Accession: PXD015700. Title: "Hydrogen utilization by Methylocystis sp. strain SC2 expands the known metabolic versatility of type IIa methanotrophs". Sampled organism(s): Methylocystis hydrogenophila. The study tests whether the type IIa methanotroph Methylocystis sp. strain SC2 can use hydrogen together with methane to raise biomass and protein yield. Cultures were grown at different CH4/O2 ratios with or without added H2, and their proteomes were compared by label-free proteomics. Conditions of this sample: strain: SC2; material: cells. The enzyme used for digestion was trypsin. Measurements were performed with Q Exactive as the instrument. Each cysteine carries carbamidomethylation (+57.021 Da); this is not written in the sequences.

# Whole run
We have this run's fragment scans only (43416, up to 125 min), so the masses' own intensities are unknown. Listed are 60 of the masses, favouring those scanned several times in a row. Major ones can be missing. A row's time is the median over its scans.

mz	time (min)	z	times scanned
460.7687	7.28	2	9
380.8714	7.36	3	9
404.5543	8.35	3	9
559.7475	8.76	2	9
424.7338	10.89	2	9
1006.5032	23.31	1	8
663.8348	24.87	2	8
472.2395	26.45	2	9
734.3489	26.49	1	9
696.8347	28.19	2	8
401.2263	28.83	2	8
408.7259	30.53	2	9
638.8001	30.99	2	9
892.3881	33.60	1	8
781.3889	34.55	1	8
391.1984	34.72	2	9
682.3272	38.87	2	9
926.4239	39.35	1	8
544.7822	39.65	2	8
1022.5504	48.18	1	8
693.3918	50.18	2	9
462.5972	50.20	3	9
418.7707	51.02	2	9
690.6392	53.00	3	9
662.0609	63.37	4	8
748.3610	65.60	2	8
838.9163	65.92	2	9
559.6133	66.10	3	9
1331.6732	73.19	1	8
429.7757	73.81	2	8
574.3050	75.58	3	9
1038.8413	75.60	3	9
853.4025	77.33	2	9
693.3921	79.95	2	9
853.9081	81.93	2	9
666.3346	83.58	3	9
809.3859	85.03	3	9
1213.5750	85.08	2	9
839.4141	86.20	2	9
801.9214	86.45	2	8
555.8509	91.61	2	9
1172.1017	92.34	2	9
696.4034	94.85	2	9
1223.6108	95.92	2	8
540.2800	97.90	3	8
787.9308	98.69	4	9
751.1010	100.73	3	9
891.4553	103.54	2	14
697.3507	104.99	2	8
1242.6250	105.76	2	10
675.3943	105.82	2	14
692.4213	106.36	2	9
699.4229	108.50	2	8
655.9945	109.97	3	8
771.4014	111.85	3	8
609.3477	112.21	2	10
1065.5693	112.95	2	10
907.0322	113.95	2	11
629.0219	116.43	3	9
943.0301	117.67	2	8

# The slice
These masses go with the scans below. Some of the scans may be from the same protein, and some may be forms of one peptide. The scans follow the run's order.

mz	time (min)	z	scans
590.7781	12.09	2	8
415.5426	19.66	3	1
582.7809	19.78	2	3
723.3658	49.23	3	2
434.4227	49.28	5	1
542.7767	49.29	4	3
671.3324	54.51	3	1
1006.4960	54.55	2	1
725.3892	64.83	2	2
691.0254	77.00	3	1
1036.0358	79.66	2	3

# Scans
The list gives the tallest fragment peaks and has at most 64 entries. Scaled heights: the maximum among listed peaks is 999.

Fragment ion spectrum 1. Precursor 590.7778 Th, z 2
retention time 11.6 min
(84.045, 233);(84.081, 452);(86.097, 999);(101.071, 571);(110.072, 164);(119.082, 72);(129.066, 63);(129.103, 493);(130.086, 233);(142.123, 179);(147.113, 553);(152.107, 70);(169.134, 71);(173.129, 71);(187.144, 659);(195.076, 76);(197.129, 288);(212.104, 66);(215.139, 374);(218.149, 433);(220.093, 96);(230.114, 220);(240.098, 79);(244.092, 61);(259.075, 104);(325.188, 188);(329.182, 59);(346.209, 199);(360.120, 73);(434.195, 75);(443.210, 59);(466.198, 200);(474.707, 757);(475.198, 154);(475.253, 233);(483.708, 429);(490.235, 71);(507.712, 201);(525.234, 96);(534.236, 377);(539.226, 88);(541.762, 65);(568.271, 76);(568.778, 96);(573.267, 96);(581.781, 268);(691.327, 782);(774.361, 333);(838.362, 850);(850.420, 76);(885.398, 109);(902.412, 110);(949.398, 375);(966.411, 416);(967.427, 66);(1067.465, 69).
Matched peaks: 147.113 is y1 +K, 218.149 is y2 +A, 346.209 is y3 +Q, 475.253 is y4 +E, 691.327 is y6 +TD, 838.362 is y7 +M[Oxidation], 966.411 is y8 +Q, 483.708 is y8++, 1067.465 is y9 +T, 534.236 is y9++, 215.139 is b2 +LT, 490.235 is b4 +QM[Oxidation], 129.103 is y1-H2O, 130.086 is y1-NH3, 329.182 is y3-NH3, 774.361 is y7-CH4SO, 949.398 is y8-NH3, 474.707 is y8-H2O++, 475.198 is y8-NH3++, 525.234 is y9-H2O++, 197.129 is b2-H2O, 325.188 is b3-H2O, 573.267 is b5-H2O, 187.144 is a2, 581.781 is prec-H2O++, 212.104 is internal TQ-H2O, 230.114 is internal TQ, 84.045 is Imm-E-H2O, 84.081 is Imm-K-NH3, 86.097 is Imm-L/I, 101.071 is Imm-Q
Possible sequences:
- LTQM[Oxidation]TDEQAK - 99%

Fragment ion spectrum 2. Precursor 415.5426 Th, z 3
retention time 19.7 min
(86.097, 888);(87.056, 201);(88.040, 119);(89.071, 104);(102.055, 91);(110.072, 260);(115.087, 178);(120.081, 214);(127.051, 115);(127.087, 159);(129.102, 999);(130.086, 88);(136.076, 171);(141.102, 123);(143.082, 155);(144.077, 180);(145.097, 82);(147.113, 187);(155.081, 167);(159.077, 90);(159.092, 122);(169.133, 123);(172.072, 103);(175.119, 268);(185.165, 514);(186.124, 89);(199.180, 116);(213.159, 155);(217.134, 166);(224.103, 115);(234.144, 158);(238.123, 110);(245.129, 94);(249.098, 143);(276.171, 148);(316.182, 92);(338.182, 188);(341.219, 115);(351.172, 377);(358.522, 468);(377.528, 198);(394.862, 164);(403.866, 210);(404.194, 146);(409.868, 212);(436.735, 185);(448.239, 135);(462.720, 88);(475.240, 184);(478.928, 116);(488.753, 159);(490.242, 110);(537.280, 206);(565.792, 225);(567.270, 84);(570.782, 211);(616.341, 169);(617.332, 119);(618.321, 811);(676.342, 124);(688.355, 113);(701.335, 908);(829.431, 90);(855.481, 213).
Matched peaks: 175.119 is y1 +R, 338.182 is y2 +Y, 475.240 is y3 +H, 238.123 is y3++, 701.335 is y5 +PE, 351.172 is y5++, 829.431 is y6 +K, 488.753 is y7++ +F, 537.280 is y8++ +P, 358.522 is y8+++, 565.792 is y9++ +G, 377.528 is y9+++, 172.072 is b2 +NG, 87.056 is a1, 144.077 is a2, 409.868 is prec-NH3+++, 102.055 is Imm-E, 110.072 is Imm-H, 120.081 is Imm-F, 136.076 is Imm-Y
Possible sequences:
- NGPFKPEHYR - 99%

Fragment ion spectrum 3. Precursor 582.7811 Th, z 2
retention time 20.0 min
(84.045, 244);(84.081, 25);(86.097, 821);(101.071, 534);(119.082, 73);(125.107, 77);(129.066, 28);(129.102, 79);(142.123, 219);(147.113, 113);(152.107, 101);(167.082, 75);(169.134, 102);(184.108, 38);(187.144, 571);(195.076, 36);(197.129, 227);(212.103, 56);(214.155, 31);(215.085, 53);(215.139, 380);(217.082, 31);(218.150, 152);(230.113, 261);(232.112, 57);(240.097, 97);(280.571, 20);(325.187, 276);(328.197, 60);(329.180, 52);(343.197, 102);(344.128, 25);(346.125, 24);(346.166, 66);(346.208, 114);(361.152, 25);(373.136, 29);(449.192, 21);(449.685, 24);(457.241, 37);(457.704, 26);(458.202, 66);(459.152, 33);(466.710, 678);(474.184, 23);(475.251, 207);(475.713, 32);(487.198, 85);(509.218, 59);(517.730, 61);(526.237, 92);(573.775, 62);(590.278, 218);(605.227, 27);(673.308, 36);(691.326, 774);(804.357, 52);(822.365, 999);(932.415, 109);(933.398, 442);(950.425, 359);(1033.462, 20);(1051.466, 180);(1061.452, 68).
Relative to scan 1, this peptide measures about 15.99 Da lighter. Recurring here: that scan's b2, y1, y2, y3, y4 and y6. Moved by the same mass, divided by the ion's charge: scan 1's y7 to 822.365, y8 to 950.425, y8++ to 475.713, y9 to 1051.466, y9++ to 526.237.
Matched peaks: 147.113 is y1 +K, 218.150 is y2 +A, 346.208 is y3 +Q, 475.251 is y4 +E, 590.278 is y5 +D, 691.326 is y6 +T, 346.166 is y6++, 822.365 is y7 +M, 950.425 is y8 +Q, 475.713 is y8++, 1051.466 is y9 +T, 526.237 is y9++, 215.139 is b2 +LT, 343.197 is b3 +Q, 129.102 is y1-H2O, 328.197 is y3-H2O, 329.180 is y3-NH3, 457.241 is y4-H2O, 673.308 is y6-H2O, 804.357 is y7-H2O, 932.415 is y8-H2O, 933.398 is y8-NH3, 466.710 is y8-H2O++, 1033.462 is y9-H2O, 517.730 is y9-NH3++, 197.129 is b2-H2O, 325.187 is b3-H2O, 187.144 is a2, 573.775 is prec-H2O++, 212.103 is internal TQ-H2O, 217.082 is internal TD, 230.113 is internal TQ, 346.125 is internal TDE, 361.152 is internal TQM, 373.136 is internal DEQ, 474.184 is internal TDEQ, 84.045 is Imm-E-H2O, 84.081 is Imm-K-NH3, 86.097 is Imm-L/I, 101.071 is Imm-Q
Possible sequences:
- LTQMTDEQAK - 99%

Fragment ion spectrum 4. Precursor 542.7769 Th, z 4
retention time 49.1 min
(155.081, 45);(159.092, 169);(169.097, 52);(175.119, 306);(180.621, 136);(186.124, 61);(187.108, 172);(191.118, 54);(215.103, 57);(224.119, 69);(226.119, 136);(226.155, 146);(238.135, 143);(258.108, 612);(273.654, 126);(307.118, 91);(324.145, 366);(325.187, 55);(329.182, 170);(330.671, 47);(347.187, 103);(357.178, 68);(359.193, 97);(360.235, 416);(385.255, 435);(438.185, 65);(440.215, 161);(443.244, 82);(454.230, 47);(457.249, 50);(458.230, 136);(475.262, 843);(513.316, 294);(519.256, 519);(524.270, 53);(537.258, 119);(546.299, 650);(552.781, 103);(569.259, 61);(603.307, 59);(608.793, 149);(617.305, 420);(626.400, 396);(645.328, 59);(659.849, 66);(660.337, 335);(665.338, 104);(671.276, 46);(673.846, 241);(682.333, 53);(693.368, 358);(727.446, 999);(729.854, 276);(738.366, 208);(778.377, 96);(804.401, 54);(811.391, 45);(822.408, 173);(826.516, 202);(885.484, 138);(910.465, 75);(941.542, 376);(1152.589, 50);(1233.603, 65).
Matched peaks: 175.119 is y1 +R, 360.235 is y3 +GK, 180.621 is y3++, 475.262 is y4 +D, 238.135 is y4++, 159.092 is y4+++, 546.299 is y5 +A, 273.654 is y5++, 693.368 is y6 +F, 347.187 is y6++, 822.408 is y7 +E, 324.145 is b2 +WH, 438.185 is b3 +N, 537.258 is b4 +V, 552.781 is b9++, 1233.603 is b10 +E, 617.305 is b10++, 673.846 is b11++ +I, 738.366 is b12++ +E, 457.249 is y4-H2O, 804.401 is y7-H2O, 608.793 is b10-NH3++, 729.854 is b12-NH3++, 186.124 is internal GK, 187.108 is internal VD-CO, 215.103 is internal VD, 226.119 is internal PQ, 226.155 is internal KP, 325.187 is internal PQV, 440.215 is internal PQVD, 569.259 is internal PQVDE
Possible sequences:
- WHNVKPQVDEIEFADGKR - 99%

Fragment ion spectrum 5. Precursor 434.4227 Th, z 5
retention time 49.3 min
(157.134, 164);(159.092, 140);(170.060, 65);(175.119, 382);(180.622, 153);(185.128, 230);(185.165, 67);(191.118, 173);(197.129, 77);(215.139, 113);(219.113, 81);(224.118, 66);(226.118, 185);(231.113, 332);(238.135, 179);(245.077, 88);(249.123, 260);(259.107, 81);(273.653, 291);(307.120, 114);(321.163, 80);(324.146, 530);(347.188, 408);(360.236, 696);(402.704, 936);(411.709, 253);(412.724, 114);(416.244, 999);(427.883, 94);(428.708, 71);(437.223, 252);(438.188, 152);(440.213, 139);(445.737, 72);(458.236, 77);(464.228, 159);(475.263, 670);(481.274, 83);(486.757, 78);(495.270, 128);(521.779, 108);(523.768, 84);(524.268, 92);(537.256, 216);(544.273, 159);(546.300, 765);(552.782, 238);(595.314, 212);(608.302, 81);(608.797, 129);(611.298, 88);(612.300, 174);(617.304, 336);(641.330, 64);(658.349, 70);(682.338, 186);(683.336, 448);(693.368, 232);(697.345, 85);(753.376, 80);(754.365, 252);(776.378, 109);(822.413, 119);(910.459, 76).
Same neutral mass as scan 4, in a different charge state and at about the same time. The peaks in common include scan 4's y4, y4++, y4+++, y5, y5++, y6, y6++ and y7.
Matched peaks: 175.119 is y1 +R, 360.236 is y3 +GK, 180.622 is y3++, 475.263 is y4 +D, 238.135 is y4++, 159.092 is y4+++, 546.300 is y5 +A, 273.653 is y5++, 693.368 is y6 +F, 347.188 is y6++, 822.413 is y7 +E, 411.709 is y7++, 324.146 is b2 +WH, 438.188 is b3 +N, 537.256 is b4 +V, 445.737 is b7++ +KPQ, 495.270 is b8++ +V, 552.782 is b9++ +D, 617.304 is b10++ +E, 458.236 is y4-NH3, 402.704 is y7-H2O++, 523.768 is y9-H2O++, 437.223 is b7-NH3++, 486.757 is b8-NH3++, 544.273 is b9-NH3++, 608.302 is b10-H2O++, 608.797 is b10-NH3++, 191.118 is internal FA-CO, 219.113 is internal FA, 226.118 is internal PQ, 245.077 is internal DE, 440.213 is internal PQVD, 682.338 is internal PQVDEI, 524.268 is y9-H2O++ isotope
Possible sequences:
- WHNVKPQVDEIEFADGKR - 99%

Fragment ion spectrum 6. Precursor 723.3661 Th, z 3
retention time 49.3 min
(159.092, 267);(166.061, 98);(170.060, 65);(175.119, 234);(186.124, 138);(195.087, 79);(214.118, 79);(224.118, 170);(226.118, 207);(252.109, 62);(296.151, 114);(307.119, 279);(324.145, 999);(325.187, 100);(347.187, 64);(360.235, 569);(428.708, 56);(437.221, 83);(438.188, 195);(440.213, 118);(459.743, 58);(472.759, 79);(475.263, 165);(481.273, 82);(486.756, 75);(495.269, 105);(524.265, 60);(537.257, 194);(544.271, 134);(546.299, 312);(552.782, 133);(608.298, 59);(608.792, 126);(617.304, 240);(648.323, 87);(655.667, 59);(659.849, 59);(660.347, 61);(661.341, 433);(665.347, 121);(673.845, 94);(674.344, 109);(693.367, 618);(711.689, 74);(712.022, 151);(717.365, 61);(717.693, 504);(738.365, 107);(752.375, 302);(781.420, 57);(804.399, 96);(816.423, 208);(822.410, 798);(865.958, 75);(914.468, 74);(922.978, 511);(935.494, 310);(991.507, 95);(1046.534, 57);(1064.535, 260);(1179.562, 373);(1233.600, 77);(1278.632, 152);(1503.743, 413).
Same neutral mass as scan 5, in a different charge state and at about the same time. Recurring here: that scan's b10++, y1, y3, y4, y5, y6, y6++ and y7.
Matched peaks: 175.119 is y1 +R, 360.235 is y3 +GK, 475.263 is y4 +D, 546.299 is y5 +A, 693.367 is y6 +F, 347.187 is y6++, 822.410 is y7 +E, 935.494 is y8 +I, 1064.535 is y9 +E, 1179.562 is y10 +D, 1278.632 is y11 +V, 1503.743 is y13 +PQ, 752.375 is y13++, 816.423 is y14++ +K, 865.958 is y15++ +V, 922.978 is y16++ +N, 991.507 is y17++ +H, 661.341 is y17+++, 324.145 is b2 +WH, 438.188 is b3 +N, 537.257 is b4 +V, 665.347 is b5 +K, 495.269 is b8++ +PQV, 552.782 is b9++ +D, 1233.600 is b10 +E, 617.304 is b10++, 673.845 is b11++ +I, 738.365 is b12++ +E, 804.399 is y7-H2O, 1046.534 is y9-H2O, 914.468 is y16-NH3++, 648.323 is b5-NH3, 437.221 is b7-NH3++, 486.756 is b8-NH3++, 544.271 is b9-NH3++, 608.298 is b10-H2O++, 608.792 is b10-NH3++, 296.151 is a2, 717.365 is prec-H2O+++, 717.693 is prec-NH3+++, 186.124 is internal GK, 214.118 is internal NV, 226.118 is internal PQ, 252.109 is internal HN, 325.187 is internal PQV, 440.213 is internal PQVD, 159.092 is Imm-W, 674.344 is b11++ isotope
Possible sequences:
- WHNVKPQVDEIEFADGKR - 99%

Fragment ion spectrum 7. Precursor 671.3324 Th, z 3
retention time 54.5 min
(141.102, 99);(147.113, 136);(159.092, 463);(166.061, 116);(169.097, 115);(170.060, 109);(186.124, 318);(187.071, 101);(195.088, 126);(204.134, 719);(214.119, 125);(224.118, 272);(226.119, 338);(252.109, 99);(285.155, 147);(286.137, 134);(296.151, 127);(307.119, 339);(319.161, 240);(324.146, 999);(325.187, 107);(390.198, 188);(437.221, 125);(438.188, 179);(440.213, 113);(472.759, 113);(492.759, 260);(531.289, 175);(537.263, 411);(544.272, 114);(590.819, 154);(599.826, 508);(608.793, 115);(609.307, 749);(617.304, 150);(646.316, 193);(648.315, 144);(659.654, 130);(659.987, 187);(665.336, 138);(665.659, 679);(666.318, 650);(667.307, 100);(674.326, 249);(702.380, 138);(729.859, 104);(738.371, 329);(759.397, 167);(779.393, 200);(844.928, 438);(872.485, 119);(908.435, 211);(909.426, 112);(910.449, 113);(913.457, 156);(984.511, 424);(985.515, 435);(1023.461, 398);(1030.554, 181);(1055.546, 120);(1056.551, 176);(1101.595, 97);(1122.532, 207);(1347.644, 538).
Relative to scan 6, this peptide measures about 156.10 Da lighter. Shared peaks include scan 6's b2, b3, b10++ and b12++. Moved by the same mass: that scan's y3 to 204.134 (y2 here), y4 to 319.161 (y3 here), y5 to 390.198 (y4 here), y8 to 779.393 (y7 here), y9 to 908.435 (y8 here).
Matched peaks: 147.113 is y1 +K, 204.134 is y2 +G, 319.161 is y3 +D, 390.198 is y4 +A, 779.393 is y7 +IEF, 908.435 is y8 +E, 1023.461 is y9 +D, 1122.532 is y10 +V, 1347.644 is y12 +PQ, 674.326 is y12++, 844.928 is y15++ +NVK, 913.457 is y16++ +H, 609.307 is y16+++, 324.146 is b2 +WH, 438.188 is b3 +N, 617.304 is b10++, 738.371 is b12++ +IE, 186.124 is y2-H2O, 437.221 is b7-NH3++, 544.272 is b9-NH3++, 608.793 is b10-NH3++, 729.859 is b12-NH3++, 296.151 is a2, 665.336 is prec-H2O+++, 665.659 is prec-NH3+++, 187.071 is internal AD, 214.119 is internal NV, 226.119 is internal PQ, 252.109 is internal HN, 325.187 is internal PQV, 440.213 is internal PQVD, 159.092 is Imm-W
Possible sequences:
- WHNVKPQVDEIEFADGK - 99%

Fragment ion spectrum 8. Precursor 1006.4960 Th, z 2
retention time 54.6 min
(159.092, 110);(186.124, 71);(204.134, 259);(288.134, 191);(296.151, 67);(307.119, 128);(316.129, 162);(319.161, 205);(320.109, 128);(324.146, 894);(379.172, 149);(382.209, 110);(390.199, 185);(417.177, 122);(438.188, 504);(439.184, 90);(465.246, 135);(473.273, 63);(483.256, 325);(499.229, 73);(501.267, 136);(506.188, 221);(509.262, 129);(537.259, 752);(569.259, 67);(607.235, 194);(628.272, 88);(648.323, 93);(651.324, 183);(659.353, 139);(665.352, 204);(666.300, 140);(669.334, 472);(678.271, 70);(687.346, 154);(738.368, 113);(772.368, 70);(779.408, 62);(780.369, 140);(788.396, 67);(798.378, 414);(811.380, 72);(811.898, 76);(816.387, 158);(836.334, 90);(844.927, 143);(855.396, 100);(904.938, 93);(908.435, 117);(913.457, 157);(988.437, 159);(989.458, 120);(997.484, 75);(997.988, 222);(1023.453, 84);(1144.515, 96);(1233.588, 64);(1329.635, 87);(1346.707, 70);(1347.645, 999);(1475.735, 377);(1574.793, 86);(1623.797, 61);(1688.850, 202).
The same neutral mass as scan 7, in a different charge state and at about the same time. Shared peaks include that scan's y2, y3, y4, y8, y9, y12, y15++ and y16++.
Matched peaks: 204.134 is y2 +GK, 319.161 is y3 +D, 390.199 is y4 +A, 908.435 is y8, 1023.453 is y9 +D, 1347.645 is y12 +PQV, 1574.793 is y14 +VK, 1688.850 is y15 +N, 844.927 is y15++, 913.457 is y16++ +H, 324.146 is b2 +WH, 438.188 is b3 +N, 537.259 is b4 +V, 665.352 is b5 +K, 1475.735 is b12, 738.368 is b12++, 811.898 is b13++ +F, 904.938 is b15++ +AD, 186.124 is y2-H2O, 648.323 is b5-NH3, 296.151 is a2, 509.262 is a4, 997.484 is prec-H2O++, 997.988 is prec-NH3++, 569.259 is internal PQVDE, 159.092 is Imm-W
Possible sequences:
- WHNVKPQVDEIEFADGK - 99%

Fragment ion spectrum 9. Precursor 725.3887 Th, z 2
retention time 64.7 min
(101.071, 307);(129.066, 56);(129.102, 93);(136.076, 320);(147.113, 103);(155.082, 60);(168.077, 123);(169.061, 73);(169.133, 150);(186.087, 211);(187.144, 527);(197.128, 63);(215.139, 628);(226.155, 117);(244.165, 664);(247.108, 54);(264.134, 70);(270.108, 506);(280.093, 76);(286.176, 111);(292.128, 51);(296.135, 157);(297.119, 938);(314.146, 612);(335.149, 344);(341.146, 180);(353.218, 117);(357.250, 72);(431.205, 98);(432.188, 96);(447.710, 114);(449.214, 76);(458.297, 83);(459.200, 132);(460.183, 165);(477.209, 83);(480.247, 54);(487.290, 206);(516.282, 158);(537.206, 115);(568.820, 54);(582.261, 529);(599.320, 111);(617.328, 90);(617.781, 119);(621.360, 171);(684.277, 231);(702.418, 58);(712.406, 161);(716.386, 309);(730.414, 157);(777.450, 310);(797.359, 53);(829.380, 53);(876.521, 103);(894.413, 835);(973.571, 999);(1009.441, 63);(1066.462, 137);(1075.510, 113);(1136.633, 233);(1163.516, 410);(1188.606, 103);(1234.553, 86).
Matched peaks: 147.113 is y1 +K, 244.165 is y2 +P, 357.250 is y3 +L, 458.297 is y4 +T, 621.360 is y5 +Y, 777.450 is y7 +GV, 876.521 is y8 +V, 973.571 is y9 +P, 487.290 is y9++, 1136.633 is y10 +Y, 568.820 is y10++, 186.087 is b2 +QG, 314.146 is b3 +Q, 477.209 is b4 +Y, 129.102 is y1-H2O, 226.155 is y2-H2O, 702.418 is y6-H2O, 168.077 is b2-H2O, 169.061 is b2-NH3, 296.135 is b3-H2O, 297.119 is b3-NH3, 459.200 is b4-H2O, 460.183 is b4-NH3, 1075.510 is b10-H2O, 1188.606 is b11-H2O, 101.071 is a1, 449.214 is a4, 716.386 is prec-H2O++, 169.133 is internal PV-CO, 187.144 is internal TL-CO, 197.128 is internal PV, 215.139 is internal TL, 264.134 is internal QY-CO, 292.128 is internal QY, 353.218 is internal PVGV, 516.282 is internal PVGVY, 617.328 is internal PVGVYT, 136.076 is Imm-Y
Possible sequences:
- QGQYPVGVYTLPK - 99%

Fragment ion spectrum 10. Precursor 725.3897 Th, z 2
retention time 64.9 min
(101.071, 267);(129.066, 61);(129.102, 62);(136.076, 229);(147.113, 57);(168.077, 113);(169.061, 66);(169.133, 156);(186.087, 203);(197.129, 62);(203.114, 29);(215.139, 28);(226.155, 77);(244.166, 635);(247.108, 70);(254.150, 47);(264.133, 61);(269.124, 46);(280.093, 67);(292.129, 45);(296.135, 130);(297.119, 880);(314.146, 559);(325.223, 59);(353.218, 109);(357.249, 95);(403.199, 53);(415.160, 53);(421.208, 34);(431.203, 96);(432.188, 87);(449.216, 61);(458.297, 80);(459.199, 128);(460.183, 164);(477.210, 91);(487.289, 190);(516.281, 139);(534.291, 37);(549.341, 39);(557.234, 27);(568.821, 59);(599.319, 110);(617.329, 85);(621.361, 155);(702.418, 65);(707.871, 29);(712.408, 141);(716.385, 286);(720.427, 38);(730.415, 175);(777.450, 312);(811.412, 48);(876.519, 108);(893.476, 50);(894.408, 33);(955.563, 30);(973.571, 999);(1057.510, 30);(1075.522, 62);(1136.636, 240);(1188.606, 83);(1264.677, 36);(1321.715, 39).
Same precursor as scan 9 and at about the same time. The peaks in common include scan 9's y4, y5, y7, y8, y9, y9++, y10 and y10++.
Matched peaks: 147.113 is y1 +K, 244.166 is y2 +P, 357.249 is y3 +L, 458.297 is y4 +T, 621.361 is y5 +Y, 720.427 is y6 +V, 777.450 is y7 +G, 876.519 is y8 +V, 973.571 is y9 +P, 487.289 is y9++, 1136.636 is y10 +Y, 568.821 is y10++, 1321.715 is y12 +GQ, 186.087 is b2 +QG, 314.146 is b3 +Q, 477.210 is b4 +Y, 129.102 is y1-H2O, 226.155 is y2-H2O, 702.418 is y6-H2O, 955.563 is y9-H2O, 168.077 is b2-H2O, 169.061 is b2-NH3, 296.135 is b3-H2O, 297.119 is b3-NH3, 459.199 is b4-H2O, 460.183 is b4-NH3, 557.234 is b5-NH3, 811.412 is b8-H2O, 1075.522 is b10-H2O, 1188.606 is b11-H2O, 101.071 is a1, 449.216 is a4, 716.385 is prec-H2O++, 169.133 is internal PV-CO, 197.129 is internal PV, 215.139 is internal TL, 254.150 is internal PVG, 264.133 is internal QY-CO, 292.129 is internal QY, 353.218 is internal PVGV, 421.208 is internal GVYT, 516.281 is internal PVGVY, 617.329 is internal PVGVYT, 136.076 is Imm-Y
Possible sequences:
- QGQYPVGVYTLPK - 99%

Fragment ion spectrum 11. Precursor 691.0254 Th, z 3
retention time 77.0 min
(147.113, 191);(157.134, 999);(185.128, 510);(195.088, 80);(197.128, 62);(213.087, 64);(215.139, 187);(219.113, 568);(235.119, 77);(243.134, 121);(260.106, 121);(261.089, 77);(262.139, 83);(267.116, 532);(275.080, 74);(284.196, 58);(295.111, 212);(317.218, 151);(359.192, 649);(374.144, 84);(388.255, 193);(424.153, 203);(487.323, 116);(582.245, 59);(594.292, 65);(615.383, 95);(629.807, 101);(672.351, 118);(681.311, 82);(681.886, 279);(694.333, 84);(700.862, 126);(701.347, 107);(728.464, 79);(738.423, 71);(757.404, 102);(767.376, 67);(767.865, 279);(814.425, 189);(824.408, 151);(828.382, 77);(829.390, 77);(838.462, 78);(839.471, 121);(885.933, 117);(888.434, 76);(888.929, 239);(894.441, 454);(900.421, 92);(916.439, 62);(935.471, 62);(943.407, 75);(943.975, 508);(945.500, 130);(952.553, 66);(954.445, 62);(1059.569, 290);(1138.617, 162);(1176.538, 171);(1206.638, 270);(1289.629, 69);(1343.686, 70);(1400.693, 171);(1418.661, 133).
Matched peaks: 147.113 is y1 +K, 317.218 is y3 +GL, 388.255 is y4 +A, 487.323 is y5 +V, 615.383 is y6 +Q, 728.464 is y7 +I, 1059.569 is y10 +DSE, 1206.638 is y11 +F, 1343.686 is y12 +H, 672.351 is y12++, 700.862 is y13++ +G, 757.404 is y14++ +I, 814.425 is y15++ +N, 894.441 is y16++ +C, 943.975 is y17++ +V, 185.128 is b2 +AI, 284.196 is b3 +V, 885.933 is y16-NH3++, 157.134 is a2, 195.088 is internal GH, 215.139 is internal EI-CO, 243.134 is internal EI, 260.106 is internal VC, 275.080 is internal CN
Possible sequences:
- AIVCNIGHFDSEIQVAGLK - 99%

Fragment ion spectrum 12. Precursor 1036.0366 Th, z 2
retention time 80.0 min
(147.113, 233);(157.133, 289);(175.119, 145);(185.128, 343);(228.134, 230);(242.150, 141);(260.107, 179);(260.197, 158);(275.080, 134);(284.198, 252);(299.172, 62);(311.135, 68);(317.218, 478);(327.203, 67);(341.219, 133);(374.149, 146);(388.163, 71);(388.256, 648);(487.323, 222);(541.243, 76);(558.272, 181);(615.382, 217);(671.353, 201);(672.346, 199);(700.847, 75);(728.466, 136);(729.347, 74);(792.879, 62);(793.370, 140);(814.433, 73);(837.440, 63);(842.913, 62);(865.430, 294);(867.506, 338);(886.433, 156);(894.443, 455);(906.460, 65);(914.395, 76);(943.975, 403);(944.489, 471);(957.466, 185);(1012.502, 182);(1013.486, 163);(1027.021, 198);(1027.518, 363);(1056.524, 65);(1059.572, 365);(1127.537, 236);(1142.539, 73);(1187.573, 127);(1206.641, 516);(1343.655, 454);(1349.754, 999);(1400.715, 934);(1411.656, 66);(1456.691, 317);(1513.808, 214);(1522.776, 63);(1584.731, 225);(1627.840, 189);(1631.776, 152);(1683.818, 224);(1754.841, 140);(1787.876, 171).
The same neutral mass as scan 11, in a different charge state, but 3 min later. Recurring here: that scan's y6, y7, y10, y11, y12++, y15++, y16++ and y17++.
Matched peaks: 147.113 is y1 +K, 260.197 is y2 +L, 317.218 is y3 +G, 388.256 is y4 +A, 487.323 is y5 +V, 615.382 is y6 +Q, 728.466 is y7 +I, 1059.572 is y10 +DSE, 1206.641 is y11 +F, 672.346 is y12++ +H, 1400.715 is y13 +G, 1513.808 is y14 +I, 1627.840 is y15 +N, 814.433 is y15++, 1787.876 is y16 +C, 894.443 is y16++, 943.975 is y17++ +V, 185.128 is b2 +AI, 284.198 is b3 +V, 558.272 is b5 +CN, 671.353 is b6 +I, 865.430 is b8 +GH, 1012.502 is b9 +F, 1127.537 is b10 +D, 1456.691 is b13 +SEI, 792.879 is b14++ +Q, 1683.818 is b15 +V, 1754.841 is b16 +A, 541.243 is b5-NH3, 157.133 is a2, 837.440 is a8, 1027.021 is prec-H2O++, 1027.518 is prec-NH3++, 228.134 is internal NI, 242.150 is internal IQ, 260.107 is internal VC, 275.080 is internal CN, 299.172 is internal QVA, 341.219 is internal IQV, 374.149 is internal VCN, 388.163 is internal CNI
Possible sequences:
- AIVCNIGHFDSEIQVAGLK - 99%

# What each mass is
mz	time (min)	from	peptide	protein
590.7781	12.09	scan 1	LTQM[Oxidation]TDEQAK	ahcY
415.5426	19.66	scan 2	NGPFKPEHYR	ahcY
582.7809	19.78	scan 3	LTQMTDEQAK	ahcY
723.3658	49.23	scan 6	WHNVKPQVDEIEFADGKR	ahcY
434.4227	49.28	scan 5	WHNVKPQVDEIEFADGKR	ahcY
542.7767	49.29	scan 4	WHNVKPQVDEIEFADGKR	ahcY
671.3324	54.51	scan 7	WHNVKPQVDEIEFADGK	ahcY
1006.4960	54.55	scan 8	WHNVKPQVDEIEFADGK	ahcY
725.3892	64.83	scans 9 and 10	QGQYPVGVYTLPK	ahcY
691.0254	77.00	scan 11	AIVCNIGHFDSEIQVAGLK	ahcY
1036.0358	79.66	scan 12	AIVCNIGHFDSEIQVAGLK	ahcY

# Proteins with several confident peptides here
- Scans 1, 2, 3, 4, 5, 6, 7, 8, 9, 10, 11 and 12: 6 peptides of Adenosylhomocysteinase (ahcY, A0A3G8M056, Methylocystis rosea). These scans cover residues 333-351, 355-372, 413-425, 443-452 and 459-468 of its 469 residues.